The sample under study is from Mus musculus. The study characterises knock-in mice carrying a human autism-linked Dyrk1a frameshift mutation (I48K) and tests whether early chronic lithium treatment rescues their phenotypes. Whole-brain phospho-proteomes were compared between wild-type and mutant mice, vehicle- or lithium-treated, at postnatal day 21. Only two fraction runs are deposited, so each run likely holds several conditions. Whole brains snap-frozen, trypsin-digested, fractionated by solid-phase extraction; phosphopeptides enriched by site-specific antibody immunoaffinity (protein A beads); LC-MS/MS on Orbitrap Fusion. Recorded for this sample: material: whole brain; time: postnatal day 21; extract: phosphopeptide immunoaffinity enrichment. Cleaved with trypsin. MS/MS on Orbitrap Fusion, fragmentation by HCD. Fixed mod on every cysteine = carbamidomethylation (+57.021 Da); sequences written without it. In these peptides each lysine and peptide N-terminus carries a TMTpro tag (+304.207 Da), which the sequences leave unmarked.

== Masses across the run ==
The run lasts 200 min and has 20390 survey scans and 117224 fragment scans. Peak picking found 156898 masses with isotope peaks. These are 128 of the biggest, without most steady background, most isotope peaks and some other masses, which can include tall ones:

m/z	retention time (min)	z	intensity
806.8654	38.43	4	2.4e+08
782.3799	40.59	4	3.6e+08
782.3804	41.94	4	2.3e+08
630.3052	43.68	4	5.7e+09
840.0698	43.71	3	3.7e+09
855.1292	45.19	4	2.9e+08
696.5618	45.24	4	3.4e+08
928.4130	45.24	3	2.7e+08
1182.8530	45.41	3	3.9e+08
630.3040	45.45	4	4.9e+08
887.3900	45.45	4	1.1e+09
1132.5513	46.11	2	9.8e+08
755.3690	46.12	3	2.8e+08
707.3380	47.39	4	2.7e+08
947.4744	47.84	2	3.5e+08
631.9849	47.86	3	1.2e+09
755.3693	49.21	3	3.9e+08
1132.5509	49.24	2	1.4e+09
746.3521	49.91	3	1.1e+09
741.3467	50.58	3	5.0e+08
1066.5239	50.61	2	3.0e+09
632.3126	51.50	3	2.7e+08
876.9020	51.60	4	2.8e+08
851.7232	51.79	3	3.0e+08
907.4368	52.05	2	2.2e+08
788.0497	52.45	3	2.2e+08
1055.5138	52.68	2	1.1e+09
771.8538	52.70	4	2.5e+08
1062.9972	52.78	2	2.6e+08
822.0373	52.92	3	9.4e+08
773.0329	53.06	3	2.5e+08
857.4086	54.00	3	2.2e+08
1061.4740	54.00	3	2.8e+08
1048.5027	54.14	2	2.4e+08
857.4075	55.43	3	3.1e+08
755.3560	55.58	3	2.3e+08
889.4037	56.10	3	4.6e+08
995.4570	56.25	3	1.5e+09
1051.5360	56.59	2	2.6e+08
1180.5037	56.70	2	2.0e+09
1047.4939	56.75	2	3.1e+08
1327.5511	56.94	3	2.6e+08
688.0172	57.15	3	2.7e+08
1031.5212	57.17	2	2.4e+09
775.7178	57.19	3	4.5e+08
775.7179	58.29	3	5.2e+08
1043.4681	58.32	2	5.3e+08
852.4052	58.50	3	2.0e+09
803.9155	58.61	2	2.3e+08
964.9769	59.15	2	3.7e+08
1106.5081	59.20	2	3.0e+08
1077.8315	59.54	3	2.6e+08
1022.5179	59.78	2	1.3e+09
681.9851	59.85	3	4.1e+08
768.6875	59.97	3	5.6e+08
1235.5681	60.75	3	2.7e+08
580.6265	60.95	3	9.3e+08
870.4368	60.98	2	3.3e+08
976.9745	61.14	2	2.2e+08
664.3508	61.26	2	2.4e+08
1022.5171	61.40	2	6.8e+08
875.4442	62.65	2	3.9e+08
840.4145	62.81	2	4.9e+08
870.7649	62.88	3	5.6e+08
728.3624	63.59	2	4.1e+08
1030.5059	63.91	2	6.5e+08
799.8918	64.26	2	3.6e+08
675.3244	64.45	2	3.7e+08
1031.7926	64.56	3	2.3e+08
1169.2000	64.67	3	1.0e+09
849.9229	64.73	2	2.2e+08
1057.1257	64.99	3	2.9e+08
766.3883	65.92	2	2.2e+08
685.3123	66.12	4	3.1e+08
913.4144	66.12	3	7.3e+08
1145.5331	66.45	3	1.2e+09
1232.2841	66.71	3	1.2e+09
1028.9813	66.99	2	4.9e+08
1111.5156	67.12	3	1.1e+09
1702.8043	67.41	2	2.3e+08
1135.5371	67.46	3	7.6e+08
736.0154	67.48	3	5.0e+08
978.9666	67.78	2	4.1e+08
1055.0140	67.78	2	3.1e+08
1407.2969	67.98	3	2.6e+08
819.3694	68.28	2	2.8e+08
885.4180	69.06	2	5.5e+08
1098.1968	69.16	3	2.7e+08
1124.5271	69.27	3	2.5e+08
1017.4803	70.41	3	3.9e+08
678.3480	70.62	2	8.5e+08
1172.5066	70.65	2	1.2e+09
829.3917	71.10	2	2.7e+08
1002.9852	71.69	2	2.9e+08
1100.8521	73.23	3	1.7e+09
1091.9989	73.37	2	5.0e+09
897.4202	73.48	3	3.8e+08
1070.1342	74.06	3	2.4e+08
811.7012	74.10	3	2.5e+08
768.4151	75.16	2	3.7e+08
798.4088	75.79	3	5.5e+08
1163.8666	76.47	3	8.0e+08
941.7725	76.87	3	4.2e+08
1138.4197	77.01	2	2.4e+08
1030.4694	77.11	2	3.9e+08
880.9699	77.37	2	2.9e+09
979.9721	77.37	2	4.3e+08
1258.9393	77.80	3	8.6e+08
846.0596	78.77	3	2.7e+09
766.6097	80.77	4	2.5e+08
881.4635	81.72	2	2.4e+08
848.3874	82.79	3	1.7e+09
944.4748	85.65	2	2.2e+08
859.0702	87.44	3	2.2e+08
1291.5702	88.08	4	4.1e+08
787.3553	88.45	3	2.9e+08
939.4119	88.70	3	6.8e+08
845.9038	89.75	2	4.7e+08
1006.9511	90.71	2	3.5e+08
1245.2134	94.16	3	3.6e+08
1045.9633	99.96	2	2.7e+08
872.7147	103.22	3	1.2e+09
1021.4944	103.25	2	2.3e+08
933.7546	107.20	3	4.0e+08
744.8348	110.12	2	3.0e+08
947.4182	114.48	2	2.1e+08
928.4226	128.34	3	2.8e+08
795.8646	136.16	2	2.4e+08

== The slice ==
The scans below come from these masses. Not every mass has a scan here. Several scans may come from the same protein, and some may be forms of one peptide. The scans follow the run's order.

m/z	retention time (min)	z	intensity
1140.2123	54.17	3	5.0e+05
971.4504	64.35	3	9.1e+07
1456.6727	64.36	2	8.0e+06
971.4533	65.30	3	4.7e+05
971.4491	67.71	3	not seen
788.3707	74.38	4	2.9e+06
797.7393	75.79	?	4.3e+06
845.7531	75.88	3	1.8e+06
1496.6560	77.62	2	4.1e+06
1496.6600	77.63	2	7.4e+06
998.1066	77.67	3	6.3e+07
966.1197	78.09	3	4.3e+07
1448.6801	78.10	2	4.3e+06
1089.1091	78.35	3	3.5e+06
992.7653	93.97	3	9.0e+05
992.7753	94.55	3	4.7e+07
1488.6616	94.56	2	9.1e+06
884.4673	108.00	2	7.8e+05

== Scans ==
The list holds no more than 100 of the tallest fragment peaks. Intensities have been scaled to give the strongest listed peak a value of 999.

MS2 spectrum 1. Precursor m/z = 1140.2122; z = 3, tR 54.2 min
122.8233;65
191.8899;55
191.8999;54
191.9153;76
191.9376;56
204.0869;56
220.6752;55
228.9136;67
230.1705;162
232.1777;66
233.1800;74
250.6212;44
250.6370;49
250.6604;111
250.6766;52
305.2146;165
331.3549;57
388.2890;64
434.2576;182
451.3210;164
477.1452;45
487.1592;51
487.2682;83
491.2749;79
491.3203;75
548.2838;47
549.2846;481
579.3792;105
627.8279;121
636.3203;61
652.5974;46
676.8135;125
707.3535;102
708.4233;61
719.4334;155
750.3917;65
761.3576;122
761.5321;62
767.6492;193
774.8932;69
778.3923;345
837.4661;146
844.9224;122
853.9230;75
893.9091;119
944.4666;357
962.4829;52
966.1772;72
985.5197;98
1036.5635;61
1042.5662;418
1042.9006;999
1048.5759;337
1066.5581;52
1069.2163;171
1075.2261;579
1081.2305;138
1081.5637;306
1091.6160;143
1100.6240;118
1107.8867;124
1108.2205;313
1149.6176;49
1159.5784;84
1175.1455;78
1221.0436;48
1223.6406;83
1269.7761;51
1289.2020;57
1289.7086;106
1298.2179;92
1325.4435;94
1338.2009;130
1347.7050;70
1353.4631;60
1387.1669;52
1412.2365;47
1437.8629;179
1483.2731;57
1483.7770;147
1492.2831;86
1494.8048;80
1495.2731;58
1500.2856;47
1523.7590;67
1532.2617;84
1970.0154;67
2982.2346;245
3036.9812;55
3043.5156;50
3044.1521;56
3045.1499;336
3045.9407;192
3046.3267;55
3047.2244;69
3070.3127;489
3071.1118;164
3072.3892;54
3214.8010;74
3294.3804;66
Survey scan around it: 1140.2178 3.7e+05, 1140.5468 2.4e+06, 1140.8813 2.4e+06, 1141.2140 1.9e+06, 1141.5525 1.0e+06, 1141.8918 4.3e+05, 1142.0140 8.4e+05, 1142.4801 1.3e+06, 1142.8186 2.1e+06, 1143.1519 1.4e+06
Match: ENS(ph)AAPS(ph)PGRPQSAS(ph)PAKEEQK (prob. 0.65); ENS(ph)AAPS(ph)PGRPQS(ph)ASPAKEEQK (prob. 0.20); other (prob. 0.15)
Protein: Paralemmin-1 (Palm, Q9Z0P4)
Fragments explained for the leading candidate: 451.32 y1 +K | 579.38 y2 +Q | 708.42 y3 +E | 837.47 y4 +E | 1269.78 y5 +K | 1437.86 y7 +PA | 719.43 y7++ | 1149.62 y15++ | 434.26 b1 +E | 1970.02 y12-H2O | 985.52 y12-H2O++ | 1100.62 y15-H3PO4++ | 305.21 intact tag

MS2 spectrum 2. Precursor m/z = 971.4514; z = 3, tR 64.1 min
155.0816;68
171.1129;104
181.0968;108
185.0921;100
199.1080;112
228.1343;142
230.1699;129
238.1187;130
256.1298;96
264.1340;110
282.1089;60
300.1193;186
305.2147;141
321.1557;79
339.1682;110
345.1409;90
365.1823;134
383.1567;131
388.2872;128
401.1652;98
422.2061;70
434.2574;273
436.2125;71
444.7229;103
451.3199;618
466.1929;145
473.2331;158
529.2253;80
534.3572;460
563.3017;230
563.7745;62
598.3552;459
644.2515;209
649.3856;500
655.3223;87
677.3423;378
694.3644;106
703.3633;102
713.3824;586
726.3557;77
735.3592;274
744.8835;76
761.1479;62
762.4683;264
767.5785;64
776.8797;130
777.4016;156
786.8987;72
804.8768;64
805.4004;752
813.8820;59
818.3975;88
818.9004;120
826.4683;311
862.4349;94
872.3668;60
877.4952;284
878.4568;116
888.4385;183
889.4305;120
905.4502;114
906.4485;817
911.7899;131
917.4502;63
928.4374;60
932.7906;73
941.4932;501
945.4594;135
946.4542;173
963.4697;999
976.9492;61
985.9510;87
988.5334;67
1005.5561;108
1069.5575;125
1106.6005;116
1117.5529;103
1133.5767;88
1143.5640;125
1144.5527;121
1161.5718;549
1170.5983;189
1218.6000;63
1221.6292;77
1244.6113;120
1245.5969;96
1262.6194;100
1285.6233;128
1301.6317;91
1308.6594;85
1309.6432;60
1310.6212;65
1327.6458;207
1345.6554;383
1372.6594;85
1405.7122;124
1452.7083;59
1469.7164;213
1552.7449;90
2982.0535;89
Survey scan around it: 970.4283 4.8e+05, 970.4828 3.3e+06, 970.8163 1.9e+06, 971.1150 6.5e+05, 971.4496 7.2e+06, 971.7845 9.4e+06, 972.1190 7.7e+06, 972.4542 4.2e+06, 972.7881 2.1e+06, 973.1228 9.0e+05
Match: EENQTGPTTT(ph)PSDTQDLDM(ox)K (prob. 0.99)
Protein: Paralemmin-1 (Palm, Q9Z0P4)
Peaks accounted for: 451.32 y1 +K | 598.36 y2 +M(ox) | 713.38 y3 +D | 826.47 y4 +L | 941.49 y5 +D | 1069.56 y6 +Q | 1170.60 y7 +T | 1285.62 y8 +D | 1372.66 y9 +S | 1469.72 y10 +P | 735.36 y10++ | 434.26 b1 +E | 563.30 b2 +E | 677.34 b3 +N | 805.40 b4 +Q | 906.45 b5 +T | 963.47 b6 +G | 1161.57 b8 +PT | 1262.62 b9 +T | 534.36 y2-CH4SO | 649.39 y3-CH4SO | 762.47 y4-CH4SO | 877.50 y5-CH4SO | 1005.56 y6-CH4SO | 1106.60 y7-CH4SO | 1221.63 y8-CH4SO | 1308.66 y9-CH4SO | 1405.71 y10-CH4SO | 703.36 y10-CH4SO++ | 726.36 y10-H2O++ | 1552.74 y11-H3PO4 | 776.88 y11-H3PO4++ | 888.44 b5-H2O | 889.43 b5-NH3 | 945.46 b6-H2O | 1143.56 b8-H2O | 1144.55 b8-NH3 | 1244.61 b9-H2O | 1245.60 b9-NH3 | 1345.66 b10-H3PO4 | 777.40 a4 | 878.46 a5 | 1133.58 a8 | 155.08 internal GP | 171.11 internal PT-CO | 181.10 internal PT-H2O | 185.09 internal PS | 199.11 internal PT | 238.12 internal TGP-H2O | 256.13 internal TGP | 282.11 internal PSD-H2O | 300.12 internal PSD | 345.14 internal DTQ | 401.17 internal PSDT | 529.23 internal PSDTQ | 644.25 internal PSDTQD | 305.21 intact tag

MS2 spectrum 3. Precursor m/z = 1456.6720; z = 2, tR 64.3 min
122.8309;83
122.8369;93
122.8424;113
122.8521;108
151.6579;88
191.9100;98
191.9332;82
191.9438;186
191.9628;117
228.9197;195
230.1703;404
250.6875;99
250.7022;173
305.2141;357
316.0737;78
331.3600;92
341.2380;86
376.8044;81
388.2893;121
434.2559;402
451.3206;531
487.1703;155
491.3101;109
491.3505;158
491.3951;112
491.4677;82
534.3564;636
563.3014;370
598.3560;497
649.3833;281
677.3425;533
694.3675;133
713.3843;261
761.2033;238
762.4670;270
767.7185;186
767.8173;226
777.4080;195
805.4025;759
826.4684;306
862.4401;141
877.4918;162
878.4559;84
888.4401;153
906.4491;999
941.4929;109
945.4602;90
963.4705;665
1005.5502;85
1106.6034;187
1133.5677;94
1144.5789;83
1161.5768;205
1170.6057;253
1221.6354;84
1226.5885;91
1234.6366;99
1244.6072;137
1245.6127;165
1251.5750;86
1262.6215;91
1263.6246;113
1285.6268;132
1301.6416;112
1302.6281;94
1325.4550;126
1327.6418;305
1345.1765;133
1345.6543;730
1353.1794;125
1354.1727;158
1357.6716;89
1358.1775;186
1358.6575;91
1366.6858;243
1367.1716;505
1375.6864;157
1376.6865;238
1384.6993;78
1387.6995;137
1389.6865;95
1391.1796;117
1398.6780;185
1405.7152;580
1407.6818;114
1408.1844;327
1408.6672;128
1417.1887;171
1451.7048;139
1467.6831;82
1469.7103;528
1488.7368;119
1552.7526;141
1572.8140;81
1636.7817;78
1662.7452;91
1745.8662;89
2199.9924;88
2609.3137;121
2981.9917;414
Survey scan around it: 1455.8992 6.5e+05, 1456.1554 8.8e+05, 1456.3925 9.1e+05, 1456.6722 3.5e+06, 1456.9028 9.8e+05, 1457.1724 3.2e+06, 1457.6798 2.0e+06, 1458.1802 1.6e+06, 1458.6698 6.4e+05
The same neutral mass as scan 2, at another charge and at about the same time. Shared peaks include scan 2's y1, y2, y3, y4, y5, y7, y8 and y10.
Match: EENQTGPTTT(ph)PSDTQDLDM(ox)K (prob. 0.95)
Protein: Paralemmin-1 (Palm, Q9Z0P4)
Peaks accounted for: 451.32 y1 +K | 598.36 y2 +M(ox) | 713.38 y3 +D | 826.47 y4 +L | 941.49 y5 +D | 1170.61 y7 +TQ | 1285.63 y8 +D | 1469.71 y10 +PS | 434.26 b1 +E | 563.30 b2 +E | 677.34 b3 +N | 805.40 b4 +Q | 906.45 b5 +T | 963.47 b6 +G | 1161.58 b8 +PT | 1262.62 b9 +T | 534.36 y2-CH4SO | 649.38 y3-CH4SO | 762.47 y4-CH4SO | 877.49 y5-CH4SO | 1005.55 y6-CH4SO | 1106.60 y7-CH4SO | 1221.64 y8-CH4SO | 1405.72 y10-CH4SO | 1451.70 y10-H2O | 1552.75 y11-H3PO4 | 888.44 b5-H2O | 945.46 b6-H2O | 1244.61 b9-H2O | 1345.65 b10-H3PO4 | 777.41 a4 | 878.46 a5 | 1407.68 parent-H3PO4++ | 305.21 intact tag | 1245.61 b9-H2O M+1 | 1263.62 b9 M+1 | 1408.18 parent-H3PO4++ M+1

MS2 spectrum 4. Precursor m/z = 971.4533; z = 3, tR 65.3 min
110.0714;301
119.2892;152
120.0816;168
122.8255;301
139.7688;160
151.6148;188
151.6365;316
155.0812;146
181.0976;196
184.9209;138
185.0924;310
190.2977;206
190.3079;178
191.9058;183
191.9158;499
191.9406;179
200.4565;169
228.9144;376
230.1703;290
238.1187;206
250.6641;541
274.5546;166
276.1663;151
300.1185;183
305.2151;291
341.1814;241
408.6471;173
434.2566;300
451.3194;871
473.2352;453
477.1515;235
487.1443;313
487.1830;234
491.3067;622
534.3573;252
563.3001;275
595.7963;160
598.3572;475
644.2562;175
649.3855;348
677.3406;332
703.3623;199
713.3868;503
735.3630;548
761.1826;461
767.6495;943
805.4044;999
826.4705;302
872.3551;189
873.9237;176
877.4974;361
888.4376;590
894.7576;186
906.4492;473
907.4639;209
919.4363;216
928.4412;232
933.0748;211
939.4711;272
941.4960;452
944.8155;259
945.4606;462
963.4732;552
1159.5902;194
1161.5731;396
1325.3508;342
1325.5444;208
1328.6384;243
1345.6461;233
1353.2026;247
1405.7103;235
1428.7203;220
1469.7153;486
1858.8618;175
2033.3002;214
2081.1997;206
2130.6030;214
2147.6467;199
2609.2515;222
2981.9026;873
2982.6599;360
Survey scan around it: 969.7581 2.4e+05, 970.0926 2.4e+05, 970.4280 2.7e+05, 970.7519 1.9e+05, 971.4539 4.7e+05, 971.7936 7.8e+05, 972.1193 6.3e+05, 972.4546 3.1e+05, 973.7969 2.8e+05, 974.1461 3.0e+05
The same precursor as scan 2. Shared peaks include scan 2's b8, y1, y2, y3, y4, y5, y10 and y10++.
Match: EENQTGPTTT(ph)PSDTQDLDM(ox)K (prob. 0.85); EENQTGPTT(ph)TPSDTQDLDM(ox)K (prob. 0.10)
Protein: Paralemmin-1 (Palm, Q9Z0P4)
Fragments explained for the leading candidate: 451.32 y1 +K | 598.36 y2 +M(ox) | 713.39 y3 +D | 826.47 y4 +L | 941.50 y5 +D | 1469.72 y10 | 735.36 y10++ | 434.26 b1 +E | 563.30 b2 +E | 677.34 b3 +N | 805.40 b4 +Q | 906.45 b5 +T | 963.47 b6 +G | 1161.57 b8 +PT | 534.36 y2-CH4SO | 649.39 y3-CH4SO | 877.50 y5-CH4SO | 1405.71 y10-CH4SO | 703.36 y10-CH4SO++ | 888.44 b5-H2O | 945.46 b6-H2O | 1345.65 b10-H3PO4 | 300.12 internal PSD | 644.26 internal PSDTQD | 305.22 intact tag

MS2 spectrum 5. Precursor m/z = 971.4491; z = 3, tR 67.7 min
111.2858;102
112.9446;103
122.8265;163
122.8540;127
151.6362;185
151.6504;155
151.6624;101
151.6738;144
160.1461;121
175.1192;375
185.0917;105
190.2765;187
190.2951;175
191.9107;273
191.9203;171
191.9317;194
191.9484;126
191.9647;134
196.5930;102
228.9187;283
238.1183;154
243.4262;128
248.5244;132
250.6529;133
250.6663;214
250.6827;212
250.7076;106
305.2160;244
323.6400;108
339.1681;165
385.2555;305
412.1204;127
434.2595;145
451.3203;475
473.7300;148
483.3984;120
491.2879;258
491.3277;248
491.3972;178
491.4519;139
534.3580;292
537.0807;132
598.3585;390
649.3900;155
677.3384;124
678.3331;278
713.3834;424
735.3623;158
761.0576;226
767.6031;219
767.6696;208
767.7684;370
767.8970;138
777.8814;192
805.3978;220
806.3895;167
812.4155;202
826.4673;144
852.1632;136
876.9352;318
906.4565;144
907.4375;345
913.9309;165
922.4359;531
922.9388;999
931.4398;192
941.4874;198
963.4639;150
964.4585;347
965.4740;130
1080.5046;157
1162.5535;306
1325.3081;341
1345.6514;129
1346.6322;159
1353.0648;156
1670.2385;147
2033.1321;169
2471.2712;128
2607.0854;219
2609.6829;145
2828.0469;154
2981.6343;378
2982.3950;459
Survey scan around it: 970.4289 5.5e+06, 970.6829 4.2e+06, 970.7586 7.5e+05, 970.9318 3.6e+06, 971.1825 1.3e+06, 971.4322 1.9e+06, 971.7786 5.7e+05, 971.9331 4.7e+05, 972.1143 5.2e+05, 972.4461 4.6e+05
Match: EENQTGPTTT(ph)PSDTQDLDM(ox)K (prob. 0.45); EENQTGPT(ph)TTPSDTQDLDM(ox)K (prob. 0.25); EENQTGPTT(ph)TPSDTQDLDM(ox)K (prob. 0.20)
Protein: Paralemmin-1 (Palm, Q9Z0P4)
Fragments explained for the leading candidate: 451.32 y1 +K | 598.36 y2 +M(ox) | 713.38 y3 +D | 826.47 y4 +L | 941.49 y5 +D | 735.36 y10++ | 434.26 b1 +E | 677.34 b3 +EN | 805.40 b4 +Q | 906.46 b5 +T | 963.46 b6 +G | 534.36 y2-CH4SO | 678.33 y9-NH3++ | 1345.65 b10-H3PO4 | 305.22 intact tag

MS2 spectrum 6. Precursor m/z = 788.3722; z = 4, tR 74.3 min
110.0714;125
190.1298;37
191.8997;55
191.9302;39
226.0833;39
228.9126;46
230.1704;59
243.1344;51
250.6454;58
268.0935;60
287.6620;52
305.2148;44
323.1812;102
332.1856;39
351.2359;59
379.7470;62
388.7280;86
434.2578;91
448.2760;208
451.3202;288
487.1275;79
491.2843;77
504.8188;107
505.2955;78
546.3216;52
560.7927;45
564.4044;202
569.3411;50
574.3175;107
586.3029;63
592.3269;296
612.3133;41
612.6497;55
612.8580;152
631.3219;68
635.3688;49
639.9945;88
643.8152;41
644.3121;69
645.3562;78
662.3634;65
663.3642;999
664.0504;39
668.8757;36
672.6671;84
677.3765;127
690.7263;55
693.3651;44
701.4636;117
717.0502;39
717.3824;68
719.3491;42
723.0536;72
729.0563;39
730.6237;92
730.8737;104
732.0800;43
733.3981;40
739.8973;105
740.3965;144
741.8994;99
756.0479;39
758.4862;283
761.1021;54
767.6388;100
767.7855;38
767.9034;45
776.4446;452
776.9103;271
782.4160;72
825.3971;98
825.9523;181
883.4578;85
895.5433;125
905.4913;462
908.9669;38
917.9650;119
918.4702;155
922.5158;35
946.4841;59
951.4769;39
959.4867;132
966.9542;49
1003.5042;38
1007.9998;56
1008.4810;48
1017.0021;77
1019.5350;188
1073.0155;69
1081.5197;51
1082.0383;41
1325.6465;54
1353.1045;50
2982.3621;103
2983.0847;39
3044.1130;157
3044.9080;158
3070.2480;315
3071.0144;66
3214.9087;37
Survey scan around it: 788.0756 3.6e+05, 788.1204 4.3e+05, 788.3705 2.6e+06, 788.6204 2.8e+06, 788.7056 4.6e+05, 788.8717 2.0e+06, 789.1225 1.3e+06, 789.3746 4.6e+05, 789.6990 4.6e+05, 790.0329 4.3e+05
Match: EASALENTS(ph)DVS(ph)EESEIHGHLK (prob. 0.99)
Protein: Centrosomal protein of 164 kDa (Cep164, Q5DU05)
Peaks accounted for: 451.32 y1 +K | 564.40 y2 +L | 701.46 y3 +H | 351.24 y3++ | 758.49 y4 +G | 379.75 y4++ | 895.54 y5 +H | 448.28 y5++ | 504.82 y6++ +I | 569.34 y7++ +E | 612.86 y8++ +S | 677.38 y9++ +E | 741.90 y10++ +E | 825.40 y11++ +S(ph) | 434.26 b1 +E | 505.30 b2 +A | 592.33 b3 +S | 663.36 b4 +A | 776.44 b5 +L | 905.49 b6 +E | 1019.54 b7 +N | 883.46 y13-H3PO4++ | 966.95 y14-H3PO4++ | 574.32 b3-H2O | 645.36 b4-H2O | 635.37 a4 | 243.13 internal LE | 110.07 immonium H | 305.21 intact tag

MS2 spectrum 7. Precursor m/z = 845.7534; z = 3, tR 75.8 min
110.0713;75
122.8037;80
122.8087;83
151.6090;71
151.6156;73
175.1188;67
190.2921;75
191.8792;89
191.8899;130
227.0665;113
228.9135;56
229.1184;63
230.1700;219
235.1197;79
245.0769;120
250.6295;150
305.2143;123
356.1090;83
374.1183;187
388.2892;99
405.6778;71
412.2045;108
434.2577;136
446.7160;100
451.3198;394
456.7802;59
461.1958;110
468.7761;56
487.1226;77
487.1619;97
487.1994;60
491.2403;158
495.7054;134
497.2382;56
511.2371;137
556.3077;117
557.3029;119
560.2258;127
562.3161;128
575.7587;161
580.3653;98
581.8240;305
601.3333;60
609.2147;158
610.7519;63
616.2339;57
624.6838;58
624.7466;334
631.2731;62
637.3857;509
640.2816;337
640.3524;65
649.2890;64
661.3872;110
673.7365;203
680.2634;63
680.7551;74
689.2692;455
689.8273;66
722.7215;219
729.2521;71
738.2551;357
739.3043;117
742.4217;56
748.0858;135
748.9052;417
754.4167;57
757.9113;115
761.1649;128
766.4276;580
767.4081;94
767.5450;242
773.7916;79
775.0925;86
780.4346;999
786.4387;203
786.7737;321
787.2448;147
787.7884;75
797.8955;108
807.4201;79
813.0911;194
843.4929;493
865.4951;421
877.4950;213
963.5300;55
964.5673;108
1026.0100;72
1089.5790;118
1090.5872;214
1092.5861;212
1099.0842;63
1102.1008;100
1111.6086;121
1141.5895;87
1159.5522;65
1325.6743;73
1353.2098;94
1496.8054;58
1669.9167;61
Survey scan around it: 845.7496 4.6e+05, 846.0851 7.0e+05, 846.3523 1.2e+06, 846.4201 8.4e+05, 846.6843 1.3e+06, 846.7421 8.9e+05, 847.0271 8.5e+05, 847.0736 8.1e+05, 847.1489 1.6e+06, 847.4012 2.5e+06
Match: EQVLS(ph)PPAS(ph)PERAEEK (prob. 0.99)
Protein: Centrosomal protein of 164 kDa (Cep164, Q5DU05)
Peaks accounted for: 451.32 y1 +K | 580.37 y2 +E | 468.78 y5++ +RAE | 581.82 y7++ +PE | 797.90 y11++ | 434.26 b1 +E | 562.32 b2 +Q | 661.39 b3 +V | 1496.81 y11-H3PO4 | 748.91 y11-H3PO4++ | 843.49 b5-H3PO4 | 813.09 parent-H3PO4+++ | 305.21 intact tag

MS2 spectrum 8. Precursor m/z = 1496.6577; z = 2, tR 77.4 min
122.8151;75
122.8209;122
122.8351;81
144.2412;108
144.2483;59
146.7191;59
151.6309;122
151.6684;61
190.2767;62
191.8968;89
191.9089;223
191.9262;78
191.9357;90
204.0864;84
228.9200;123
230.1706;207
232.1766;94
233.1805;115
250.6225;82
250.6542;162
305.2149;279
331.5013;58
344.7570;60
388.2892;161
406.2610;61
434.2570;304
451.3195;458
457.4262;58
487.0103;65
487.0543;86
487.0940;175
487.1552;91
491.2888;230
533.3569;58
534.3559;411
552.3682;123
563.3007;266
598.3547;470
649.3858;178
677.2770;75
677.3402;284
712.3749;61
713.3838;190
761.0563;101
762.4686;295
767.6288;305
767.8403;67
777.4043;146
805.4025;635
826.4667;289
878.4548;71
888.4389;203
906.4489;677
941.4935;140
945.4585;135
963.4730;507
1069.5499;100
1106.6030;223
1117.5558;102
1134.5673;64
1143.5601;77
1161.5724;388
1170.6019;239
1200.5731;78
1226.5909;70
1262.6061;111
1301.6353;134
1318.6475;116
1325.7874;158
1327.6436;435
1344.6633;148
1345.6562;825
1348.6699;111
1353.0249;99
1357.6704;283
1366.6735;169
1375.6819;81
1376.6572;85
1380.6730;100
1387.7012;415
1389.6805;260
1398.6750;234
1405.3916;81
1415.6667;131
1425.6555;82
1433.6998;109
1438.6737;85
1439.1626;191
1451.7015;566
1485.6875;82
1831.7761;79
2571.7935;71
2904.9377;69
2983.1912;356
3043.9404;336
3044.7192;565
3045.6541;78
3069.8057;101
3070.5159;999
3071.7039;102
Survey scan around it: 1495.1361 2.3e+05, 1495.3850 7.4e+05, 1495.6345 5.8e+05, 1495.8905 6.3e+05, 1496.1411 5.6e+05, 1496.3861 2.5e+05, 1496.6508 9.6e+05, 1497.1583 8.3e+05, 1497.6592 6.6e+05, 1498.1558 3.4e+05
Against scan 4, this peptide measures about 79.96 Da heavier. The peaks in common include that scan's b5, b6, b8, y1, y2, y3, y4 and y5.
Match: EENQTGPTTT(ph)PS(ph)DTQDLDM(ox)K (prob. 0.95)
Protein: Paralemmin-1 (Palm, Q9Z0P4)
Peaks accounted for: 451.32 y1 +K | 598.35 y2 +M(ox) | 713.38 y3 +D | 826.47 y4 +L | 941.49 y5 +D | 1069.55 y6 +Q | 1170.60 y7 +T | 434.26 b1 +E | 563.30 b2 +E | 677.34 b3 +N | 805.40 b4 +Q | 906.45 b5 +T | 963.47 b6 +G | 1161.57 b8 +PT | 1262.61 b9 +T | 534.36 y2-CH4SO | 649.39 y3-CH4SO | 762.47 y4-CH4SO | 1106.60 y7-CH4SO | 1451.70 y10-H3PO4 | 1485.69 y10-CH4SO | 888.44 b5-H2O | 945.46 b6-H2O | 1143.56 b8-H2O | 1345.66 b10-H3PO4 | 406.26 a1 | 777.40 a4 | 878.45 a5 | 305.21 intact tag

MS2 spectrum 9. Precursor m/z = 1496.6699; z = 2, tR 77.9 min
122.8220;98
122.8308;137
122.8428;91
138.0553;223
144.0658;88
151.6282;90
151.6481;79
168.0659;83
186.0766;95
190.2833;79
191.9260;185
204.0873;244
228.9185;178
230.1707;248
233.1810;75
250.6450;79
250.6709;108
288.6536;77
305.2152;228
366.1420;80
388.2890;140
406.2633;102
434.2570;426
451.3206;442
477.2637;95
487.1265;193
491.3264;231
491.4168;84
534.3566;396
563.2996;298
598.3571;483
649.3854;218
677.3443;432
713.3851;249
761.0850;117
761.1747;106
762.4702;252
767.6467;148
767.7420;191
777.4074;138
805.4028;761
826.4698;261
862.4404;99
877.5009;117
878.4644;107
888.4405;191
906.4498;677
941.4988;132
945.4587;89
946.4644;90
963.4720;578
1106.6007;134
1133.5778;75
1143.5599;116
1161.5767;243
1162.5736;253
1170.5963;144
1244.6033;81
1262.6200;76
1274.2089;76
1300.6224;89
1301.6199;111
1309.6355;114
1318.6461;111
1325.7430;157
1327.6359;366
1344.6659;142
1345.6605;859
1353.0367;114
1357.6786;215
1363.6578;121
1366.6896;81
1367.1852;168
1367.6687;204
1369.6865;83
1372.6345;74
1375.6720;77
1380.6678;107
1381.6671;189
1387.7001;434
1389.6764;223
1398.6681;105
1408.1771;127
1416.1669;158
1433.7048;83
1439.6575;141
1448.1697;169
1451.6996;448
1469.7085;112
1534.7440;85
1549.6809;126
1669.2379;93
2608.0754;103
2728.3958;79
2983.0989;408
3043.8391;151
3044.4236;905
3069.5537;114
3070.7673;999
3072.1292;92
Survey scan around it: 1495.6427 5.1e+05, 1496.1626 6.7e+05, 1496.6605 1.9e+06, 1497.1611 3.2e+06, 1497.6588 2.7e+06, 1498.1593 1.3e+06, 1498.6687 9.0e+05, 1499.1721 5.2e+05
The same precursor as scan 8 and at about the same time. Shared peaks include scan 8's b8, b9, y1, y2, y3, y4, y5 and y7.
Match: EENQTGPTTT(ph)PS(ph)DTQDLDM(ox)K (prob. 0.85); other (prob. 0.15)
Protein: Paralemmin-1 (Palm, Q9Z0P4)
Peaks accounted for: 451.32 y1 +K | 598.36 y2 +M(ox) | 713.39 y3 +D | 826.47 y4 +L | 941.50 y5 +D | 1170.60 y7 +TQ | 1549.68 y10 +PS(ph)D | 434.26 b1 +E | 563.30 b2 +E | 677.34 b3 +N | 805.40 b4 +Q | 906.45 b5 +T | 963.47 b6 +G | 1161.58 b8 +PT | 1262.62 b9 +T | 534.36 y2-CH4SO | 649.39 y3-CH4SO | 762.47 y4-CH4SO | 877.50 y5-CH4SO | 1106.60 y7-CH4SO | 1451.70 y10-H3PO4 | 888.44 b5-H2O | 945.46 b6-H2O | 1143.56 b8-H2O | 1244.60 b9-H2O | 1345.66 b10-H3PO4 | 406.26 a1 | 777.41 a4 | 1133.58 a8 | 305.22 intact tag | 946.46 b6-H2O M+1 | 1162.57 b8 M+1

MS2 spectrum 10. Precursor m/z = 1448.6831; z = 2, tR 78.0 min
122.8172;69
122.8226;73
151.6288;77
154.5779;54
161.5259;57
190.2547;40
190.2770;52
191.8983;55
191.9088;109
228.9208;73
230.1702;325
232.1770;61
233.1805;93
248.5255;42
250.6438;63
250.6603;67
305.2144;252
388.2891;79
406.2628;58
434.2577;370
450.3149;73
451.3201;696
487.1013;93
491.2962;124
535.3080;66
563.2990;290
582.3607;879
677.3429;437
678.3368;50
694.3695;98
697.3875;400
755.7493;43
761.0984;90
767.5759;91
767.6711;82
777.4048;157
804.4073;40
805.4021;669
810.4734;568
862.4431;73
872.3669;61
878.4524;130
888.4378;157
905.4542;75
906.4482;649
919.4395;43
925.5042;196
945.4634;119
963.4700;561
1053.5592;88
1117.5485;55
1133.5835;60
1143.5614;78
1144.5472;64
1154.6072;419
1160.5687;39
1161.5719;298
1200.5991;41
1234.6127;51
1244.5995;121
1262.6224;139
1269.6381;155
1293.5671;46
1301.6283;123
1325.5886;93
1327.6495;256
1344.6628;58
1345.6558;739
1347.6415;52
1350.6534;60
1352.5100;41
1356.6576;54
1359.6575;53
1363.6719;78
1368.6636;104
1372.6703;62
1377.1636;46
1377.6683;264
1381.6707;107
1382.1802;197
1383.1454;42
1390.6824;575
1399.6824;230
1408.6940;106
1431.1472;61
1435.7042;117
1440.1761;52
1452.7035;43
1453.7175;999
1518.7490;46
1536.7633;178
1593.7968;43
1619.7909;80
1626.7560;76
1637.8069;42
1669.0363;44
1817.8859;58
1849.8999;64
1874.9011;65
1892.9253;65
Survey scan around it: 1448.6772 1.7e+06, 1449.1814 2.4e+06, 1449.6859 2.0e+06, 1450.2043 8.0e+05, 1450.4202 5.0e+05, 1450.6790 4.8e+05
Against scan 3, this peptide measures about 15.98 Da lighter. The peaks in common include that scan's b2, b3, b4, b5, b6, b8, b9 and y1. Moved by the same mass: scan 3's y4 to 810.47, y5 to 925.50, y7 to 1154.61, y8 to 1269.64, y10 to 1453.72.
Match: EENQTGPTTT(ph)PSDTQDLDMK (prob. 0.98)
Protein: Paralemmin-1 (Palm, Q9Z0P4)
Peaks accounted for: 451.32 y1 +K | 582.36 y2 +M | 697.39 y3 +D | 810.47 y4 +L | 925.50 y5 +D | 1053.56 y6 +Q | 1154.61 y7 +T | 1269.64 y8 +D | 1356.66 y9 +S | 1453.72 y10 +P | 434.26 b1 +E | 563.30 b2 +E | 677.34 b3 +N | 805.40 b4 +Q | 906.45 b5 +T | 963.47 b6 +G | 1161.57 b8 +PT | 1262.62 b9 +T | 1435.70 y10-H2O | 1536.76 y11-H3PO4 | 1637.81 y12-H3PO4 | 1892.93 y15-H3PO4 | 888.44 b5-H2O | 945.46 b6-H2O | 1143.56 b8-H2O | 1144.55 b8-NH3 | 1244.60 b9-H2O | 1345.66 b10-H3PO4 | 406.26 a1 | 535.31 a2 | 777.40 a4 | 878.45 a5 | 1133.58 a8 | 1399.68 parent-H3PO4++ | 305.21 intact tag

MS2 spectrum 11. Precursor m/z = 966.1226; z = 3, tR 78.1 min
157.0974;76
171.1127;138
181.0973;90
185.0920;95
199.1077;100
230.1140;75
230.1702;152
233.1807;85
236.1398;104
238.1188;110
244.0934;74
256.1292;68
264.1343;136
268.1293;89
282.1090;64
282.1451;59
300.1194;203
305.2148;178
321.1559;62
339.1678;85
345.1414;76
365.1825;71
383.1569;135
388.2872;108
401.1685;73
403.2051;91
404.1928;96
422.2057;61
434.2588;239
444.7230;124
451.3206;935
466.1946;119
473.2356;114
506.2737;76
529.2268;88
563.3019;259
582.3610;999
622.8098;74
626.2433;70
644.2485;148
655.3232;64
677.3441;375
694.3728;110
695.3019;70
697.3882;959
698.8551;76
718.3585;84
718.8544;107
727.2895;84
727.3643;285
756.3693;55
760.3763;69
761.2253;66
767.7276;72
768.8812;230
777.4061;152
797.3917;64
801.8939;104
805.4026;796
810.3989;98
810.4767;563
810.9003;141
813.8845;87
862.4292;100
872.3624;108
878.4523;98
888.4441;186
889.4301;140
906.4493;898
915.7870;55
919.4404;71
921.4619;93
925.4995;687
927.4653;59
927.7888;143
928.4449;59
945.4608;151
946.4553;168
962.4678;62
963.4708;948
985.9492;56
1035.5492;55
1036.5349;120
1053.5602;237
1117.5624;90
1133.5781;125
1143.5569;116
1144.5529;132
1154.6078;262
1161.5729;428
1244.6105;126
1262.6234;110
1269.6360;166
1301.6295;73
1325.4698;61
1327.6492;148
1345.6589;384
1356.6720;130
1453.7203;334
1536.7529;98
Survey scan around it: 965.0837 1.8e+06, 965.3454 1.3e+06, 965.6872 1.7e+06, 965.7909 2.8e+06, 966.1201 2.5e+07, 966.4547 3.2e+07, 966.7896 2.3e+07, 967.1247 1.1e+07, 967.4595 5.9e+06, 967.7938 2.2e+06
Same neutral mass as scan 10, at another charge and at about the same time. Recurring here: that scan's y3, y4, y5, y6, y7, y8, y9 and y10.
Match: EENQTGPTTT(ph)PSDTQDLDMK (prob. 0.95)
Protein: Paralemmin-1 (Palm, Q9Z0P4)
Peaks accounted for: 451.32 y1 +K | 582.36 y2 +M | 697.39 y3 +D | 810.48 y4 +L | 925.50 y5 +D | 1053.56 y6 +Q | 1154.61 y7 +T | 1269.64 y8 +D | 1356.67 y9 +S | 1453.72 y10 +P | 727.36 y10++ | 434.26 b1 +E | 563.30 b2 +E | 677.34 b3 +N | 805.40 b4 +Q | 906.45 b5 +T | 963.47 b6 +G | 1161.57 b8 +PT | 1262.62 b9 +T | 1035.55 y6-H2O | 1036.53 y6-NH3 | 718.36 y10-H2O++ | 718.85 y10-NH3++ | 1536.75 y11-H3PO4 | 768.88 y11-H3PO4++ | 888.44 b5-H2O | 889.43 b5-NH3 | 945.46 b6-H2O | 946.46 b6-NH3 | 1143.56 b8-H2O | 1144.55 b8-NH3 | 1244.61 b9-H2O | 1345.66 b10-H3PO4 | 777.41 a4 | 878.45 a5 | 1133.58 a8 | 157.10 internal PS-CO | 171.11 internal PT-CO | 181.10 internal PT-H2O | 185.09 internal PS | 199.11 internal PT | 230.11 internal QT | 238.12 internal TGP-H2O | 244.09 internal EN | 256.13 internal TGP | 282.11 internal PSD-H2O | 300.12 internal PSD | 345.14 internal DTQ | 401.17 internal PSDT | 529.23 internal PSDTQ | 305.21 intact tag

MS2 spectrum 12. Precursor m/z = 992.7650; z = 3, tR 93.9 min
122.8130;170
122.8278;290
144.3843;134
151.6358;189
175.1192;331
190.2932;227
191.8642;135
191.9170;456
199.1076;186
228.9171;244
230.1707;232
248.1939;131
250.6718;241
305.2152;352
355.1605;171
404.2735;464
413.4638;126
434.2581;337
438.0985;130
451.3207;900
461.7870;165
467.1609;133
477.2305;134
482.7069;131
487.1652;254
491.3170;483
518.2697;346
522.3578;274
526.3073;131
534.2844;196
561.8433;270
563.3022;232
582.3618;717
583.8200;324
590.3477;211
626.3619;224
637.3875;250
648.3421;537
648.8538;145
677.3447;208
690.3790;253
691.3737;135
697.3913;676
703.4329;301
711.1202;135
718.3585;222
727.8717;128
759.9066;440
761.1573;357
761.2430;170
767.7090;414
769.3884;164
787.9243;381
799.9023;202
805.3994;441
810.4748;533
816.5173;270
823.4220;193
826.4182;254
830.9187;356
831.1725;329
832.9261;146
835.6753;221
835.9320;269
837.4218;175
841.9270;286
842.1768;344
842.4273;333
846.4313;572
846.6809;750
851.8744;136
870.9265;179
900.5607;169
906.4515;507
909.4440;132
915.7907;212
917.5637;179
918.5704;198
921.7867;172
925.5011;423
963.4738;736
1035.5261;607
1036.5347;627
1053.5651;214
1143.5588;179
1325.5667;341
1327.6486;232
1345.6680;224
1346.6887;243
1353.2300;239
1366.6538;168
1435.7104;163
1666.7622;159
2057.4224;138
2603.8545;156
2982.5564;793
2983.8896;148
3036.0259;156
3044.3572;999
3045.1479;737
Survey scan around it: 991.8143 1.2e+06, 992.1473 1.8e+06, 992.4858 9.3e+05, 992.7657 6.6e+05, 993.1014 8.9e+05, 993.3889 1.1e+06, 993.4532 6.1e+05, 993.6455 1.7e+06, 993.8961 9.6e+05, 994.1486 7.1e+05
Against scan 10, this peptide measures about 79.92 Da heavier. Recurring here: that scan's b5, b6, y1, y2, y3, y4, y5 and y6.
Match: EENQTGPTTT(ph)PS(ph)DTQDLDMK (prob. 0.50); EENQTGPT(ph)TTPS(ph)DTQDLDMK (prob. 0.15); EENQTGPTT(ph)TPS(ph)DTQDLDMK (prob. 0.10); EENQTGPTTT(ph)PSDT(ph)QDLDMK (prob. 0.05); other (prob. 0.20)
Protein: Paralemmin-1 (Palm, Q9Z0P4)
Fragments explained for the leading candidate: 451.32 y1 +K | 582.36 y2 +M | 697.39 y3 +D | 810.47 y4 +L | 925.50 y5 +D | 1053.57 y6 +Q | 434.26 b1 +E | 563.30 b2 +E | 677.34 b3 +N | 805.40 b4 +Q | 906.45 b5 +T | 963.47 b6 +G | 1036.53 y6-NH3 | 1435.71 y10-H3PO4 | 718.36 y10-H3PO4++ | 1143.56 b8-H2O | 1345.67 b10-H3PO4 | 305.22 intact tag

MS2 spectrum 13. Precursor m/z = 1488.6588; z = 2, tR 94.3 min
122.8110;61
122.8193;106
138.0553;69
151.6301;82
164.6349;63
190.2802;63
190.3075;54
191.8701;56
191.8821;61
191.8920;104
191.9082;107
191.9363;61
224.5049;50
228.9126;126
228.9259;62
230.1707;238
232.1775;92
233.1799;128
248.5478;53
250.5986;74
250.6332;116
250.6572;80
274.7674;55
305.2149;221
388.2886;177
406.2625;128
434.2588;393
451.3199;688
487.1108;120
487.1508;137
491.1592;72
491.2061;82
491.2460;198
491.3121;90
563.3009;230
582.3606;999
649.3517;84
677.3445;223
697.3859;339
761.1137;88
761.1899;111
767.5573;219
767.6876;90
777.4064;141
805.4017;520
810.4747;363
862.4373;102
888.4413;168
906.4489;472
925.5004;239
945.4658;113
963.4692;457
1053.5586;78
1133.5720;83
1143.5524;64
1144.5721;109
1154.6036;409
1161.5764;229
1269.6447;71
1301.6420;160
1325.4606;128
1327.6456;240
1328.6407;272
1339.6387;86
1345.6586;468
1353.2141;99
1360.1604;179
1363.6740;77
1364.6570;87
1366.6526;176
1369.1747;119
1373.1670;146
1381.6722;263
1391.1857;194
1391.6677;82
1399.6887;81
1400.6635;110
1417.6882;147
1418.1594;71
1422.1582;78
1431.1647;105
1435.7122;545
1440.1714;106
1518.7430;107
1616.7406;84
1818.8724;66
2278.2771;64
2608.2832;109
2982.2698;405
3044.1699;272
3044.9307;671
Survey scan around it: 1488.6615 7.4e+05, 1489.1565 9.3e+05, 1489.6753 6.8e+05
Against scan 10, this peptide measures about 79.95 Da heavier. The peaks in common include scan 10's y1, y2, y3, y4, y5, y6, y7 and y8.
Match: EENQTGPTTT(ph)PS(ph)DTQDLDMK (prob. 0.90); EENQTGPTT(ph)TPS(ph)DTQDLDMK (prob. 0.05)
Protein: Paralemmin-1 (Palm, Q9Z0P4)
Fragments explained for the leading candidate: 451.32 y1 +K | 582.36 y2 +M | 697.39 y3 +D | 810.47 y4 +L | 925.50 y5 +D | 1053.56 y6 +Q | 1154.60 y7 +T | 1269.64 y8 +D | 434.26 b1 +E | 563.30 b2 +E | 677.34 b3 +N | 805.40 b4 +Q | 906.45 b5 +T | 963.47 b6 +G | 1161.58 b8 +PT | 1435.71 y10-H3PO4 | 888.44 b5-H2O | 945.47 b6-H2O | 1143.55 b8-H2O | 1345.66 b10-H3PO4 | 406.26 a1 | 649.35 a3 | 777.41 a4 | 1133.57 a8 | 305.21 intact tag

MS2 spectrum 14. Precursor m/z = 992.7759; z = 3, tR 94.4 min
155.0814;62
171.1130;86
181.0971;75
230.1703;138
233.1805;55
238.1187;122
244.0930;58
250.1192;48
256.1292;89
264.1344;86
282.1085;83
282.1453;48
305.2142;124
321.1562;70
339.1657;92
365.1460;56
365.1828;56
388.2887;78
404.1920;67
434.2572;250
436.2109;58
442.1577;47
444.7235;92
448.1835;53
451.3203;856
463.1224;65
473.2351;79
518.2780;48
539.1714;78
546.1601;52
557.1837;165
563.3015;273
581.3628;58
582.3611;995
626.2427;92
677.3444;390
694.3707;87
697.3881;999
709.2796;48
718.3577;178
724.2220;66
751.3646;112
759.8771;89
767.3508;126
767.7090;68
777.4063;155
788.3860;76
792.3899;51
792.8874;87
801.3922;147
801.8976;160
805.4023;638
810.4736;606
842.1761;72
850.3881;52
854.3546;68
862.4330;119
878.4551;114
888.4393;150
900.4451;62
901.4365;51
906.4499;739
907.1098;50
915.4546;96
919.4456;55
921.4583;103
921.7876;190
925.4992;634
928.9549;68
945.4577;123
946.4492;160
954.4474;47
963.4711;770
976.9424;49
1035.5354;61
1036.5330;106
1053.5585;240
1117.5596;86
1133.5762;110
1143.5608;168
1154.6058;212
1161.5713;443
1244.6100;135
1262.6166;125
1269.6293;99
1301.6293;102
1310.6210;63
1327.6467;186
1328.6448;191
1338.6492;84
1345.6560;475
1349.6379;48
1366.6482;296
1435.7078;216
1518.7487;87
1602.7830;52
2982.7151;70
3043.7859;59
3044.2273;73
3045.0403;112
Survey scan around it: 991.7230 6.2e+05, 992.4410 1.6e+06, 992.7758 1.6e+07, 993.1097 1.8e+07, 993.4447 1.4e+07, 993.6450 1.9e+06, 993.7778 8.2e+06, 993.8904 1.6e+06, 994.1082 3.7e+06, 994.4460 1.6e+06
The same neutral mass as scan 13, at another charge and at about the same time. Shared peaks include that scan's y1, y2, y3, y4, y5, y6, y7 and y8.
Match: EENQTGPTTT(ph)PS(ph)DTQDLDMK (prob. 0.98)
Protein: Paralemmin-1 (Palm, Q9Z0P4)
Peaks accounted for: 451.32 y1 +K | 582.36 y2 +M | 697.39 y3 +D | 810.47 y4 +L | 925.50 y5 +D | 1053.56 y6 +Q | 1154.61 y7 +T | 1269.63 y8 +D | 767.35 y10++ +PS(ph) | 434.26 b1 +E | 563.30 b2 +E | 677.34 b3 +N | 805.40 b4 +Q | 906.45 b5 +T | 963.47 b6 +G | 1161.57 b8 +PT | 1262.62 b9 +T | 1036.53 y6-NH3 | 518.28 y6-H2O++ | 1338.65 y9-H3PO4 | 1435.71 y10-H3PO4 | 718.36 y10-H3PO4++ | 888.44 b5-H2O | 945.46 b6-H2O | 946.45 b6-NH3 | 1143.56 b8-H2O | 1244.61 b9-H2O | 1345.66 b10-H3PO4 | 777.41 a4 | 878.46 a5 | 1133.58 a8 | 155.08 internal GP | 238.12 internal TGP-H2O | 244.09 internal EN | 256.13 internal TGP | 724.22 internal PS(ph)DTQD | 305.21 intact tag

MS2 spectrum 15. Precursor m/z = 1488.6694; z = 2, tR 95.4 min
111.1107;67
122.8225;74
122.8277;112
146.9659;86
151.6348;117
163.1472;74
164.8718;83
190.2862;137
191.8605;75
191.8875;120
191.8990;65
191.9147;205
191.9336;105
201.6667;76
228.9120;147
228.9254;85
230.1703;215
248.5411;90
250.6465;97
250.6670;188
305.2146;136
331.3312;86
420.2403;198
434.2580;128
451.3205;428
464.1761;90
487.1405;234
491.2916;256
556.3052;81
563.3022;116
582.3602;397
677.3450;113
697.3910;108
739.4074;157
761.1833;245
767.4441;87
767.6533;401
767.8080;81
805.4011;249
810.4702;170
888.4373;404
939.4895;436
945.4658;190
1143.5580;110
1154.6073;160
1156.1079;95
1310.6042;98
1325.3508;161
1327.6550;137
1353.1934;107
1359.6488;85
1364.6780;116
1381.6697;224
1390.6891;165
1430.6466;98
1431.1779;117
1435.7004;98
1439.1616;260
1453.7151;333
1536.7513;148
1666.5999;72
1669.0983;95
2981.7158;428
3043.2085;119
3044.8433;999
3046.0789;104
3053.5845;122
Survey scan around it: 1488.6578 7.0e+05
The same neutral mass as scan 14, at another charge. A modification may sit on another residue here, which would move the fragments between the two sites. Recurring here: that scan's b2, b3, b4, y1, y2, y3, y4 and y7.
Match: EENQT(ph)GPTTT(ph)PSDTQDLDMK (prob. 0.70); EENQTGPTT(ph)T(ph)PSDTQDLDMK (prob. 0.10); EENQTGPT(ph)TT(ph)PSDTQDLDMK (prob. 0.10)
Protein: Paralemmin-1 (Palm, Q9Z0P4)
Fragments explained for the leading candidate: 451.32 y1 +K | 582.36 y2 +M | 697.39 y3 +D | 810.47 y4 +L | 1154.61 y7 +TQD | 1453.72 y10 +PSD | 434.26 b1 +E | 563.30 b2 +E | 677.35 b3 +N | 805.40 b4 +Q | 1435.70 y10-H2O | 1536.75 y11-H3PO4 | 888.44 b5-H3PO4 | 945.47 b6-H3PO4 | 1143.56 b8-H3PO4 | 305.21 intact tag

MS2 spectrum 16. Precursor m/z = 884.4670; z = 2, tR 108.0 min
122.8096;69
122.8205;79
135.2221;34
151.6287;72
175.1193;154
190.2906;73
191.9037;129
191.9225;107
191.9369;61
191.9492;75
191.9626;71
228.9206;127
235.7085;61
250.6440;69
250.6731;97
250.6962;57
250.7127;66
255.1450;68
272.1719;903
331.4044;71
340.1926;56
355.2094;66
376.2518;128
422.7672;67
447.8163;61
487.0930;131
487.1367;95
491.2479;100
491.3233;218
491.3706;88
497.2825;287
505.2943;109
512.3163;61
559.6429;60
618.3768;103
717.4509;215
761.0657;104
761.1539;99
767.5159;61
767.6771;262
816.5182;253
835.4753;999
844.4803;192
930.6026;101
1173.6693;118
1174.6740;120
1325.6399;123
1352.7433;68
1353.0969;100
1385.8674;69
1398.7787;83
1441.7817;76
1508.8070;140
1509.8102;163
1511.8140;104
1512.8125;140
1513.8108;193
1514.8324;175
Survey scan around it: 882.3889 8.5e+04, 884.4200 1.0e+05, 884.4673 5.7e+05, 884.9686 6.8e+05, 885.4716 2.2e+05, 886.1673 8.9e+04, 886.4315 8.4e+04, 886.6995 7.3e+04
Match: AELVVIEDAAT(ph)PR (prob. 0.99)
Protein: Paralemmin-1 (Palm, Q9Z0P4)
Peaks accounted for: 175.12 y1 +R | 272.17 y2 +P | 376.25 b1 +A | 505.29 b2 +E | 618.38 b3 +L | 717.45 b4 +V | 816.52 b5 +V | 1173.67 b8 +IED | 255.15 y2-NH3 | 355.21 y3-H3PO4 | 497.28 y5-H3PO4 | 1398.78 b11-H3PO4 | 835.48 parent-H3PO4++ | 1174.67 b8 M+1

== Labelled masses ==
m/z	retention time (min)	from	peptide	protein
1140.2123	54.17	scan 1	ENS(ph)AAPS(ph)PGRPQSAS(ph)PAKEEQK (site uncertain)	Palm
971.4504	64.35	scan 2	EENQTGPTTT(ph)PSDTQDLDM(ox)K	Palm
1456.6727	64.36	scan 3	EENQTGPTTT(ph)PSDTQDLDM(ox)K	Palm
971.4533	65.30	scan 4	EENQTGPTTT(ph)PSDTQDLDM(ox)K (site uncertain)	Palm
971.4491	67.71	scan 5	EENQTGPTTT(ph)PSDTQDLDM(ox)K (site uncertain)	Palm
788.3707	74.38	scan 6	EASALENTS(ph)DVS(ph)EESEIHGHLK	Cep164
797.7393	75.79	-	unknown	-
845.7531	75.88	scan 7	EQVLS(ph)PPAS(ph)PERAEEK	Cep164
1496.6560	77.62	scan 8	EENQTGPTTT(ph)PS(ph)DTQDLDM(ox)K	Palm
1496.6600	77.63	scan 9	EENQTGPTTT(ph)PS(ph)DTQDLDM(ox)K	Palm
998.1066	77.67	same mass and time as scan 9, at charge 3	EENQTGPTTT(ph)PS(ph)DTQDLDM(ox)K	Palm
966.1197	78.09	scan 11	EENQTGPTTT(ph)PSDTQDLDMK	Palm
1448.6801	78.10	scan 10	EENQTGPTTT(ph)PSDTQDLDMK	Palm
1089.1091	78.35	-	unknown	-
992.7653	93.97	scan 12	EENQTGPTTT(ph)PS(ph)DTQDLDMK (site uncertain)	Palm
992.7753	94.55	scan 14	EENQTGPTTT(ph)PS(ph)DTQDLDMK	Palm
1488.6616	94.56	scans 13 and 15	EENQTGPTTT(ph)PS(ph)DTQDLDMK (site uncertain)	Palm
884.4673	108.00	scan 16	AELVVIEDAAT(ph)PR	Palm

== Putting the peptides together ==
- Scans 1, 2, 3, 4, 5, 8, 9, 10, 11, 12, 13, 14, 15 and 16: 3 peptides of Paralemmin-1 (Palm, Q9Z0P4). These scans cover residues 110-131, 325-337 and 354-373 of its 383 residues.
- Scans 6 and 7: 2 peptides of Centrosomal protein of 164 kDa (Cep164, Q5DU05). These scans cover residues 370-391 and 515-530 of its 1446 residues.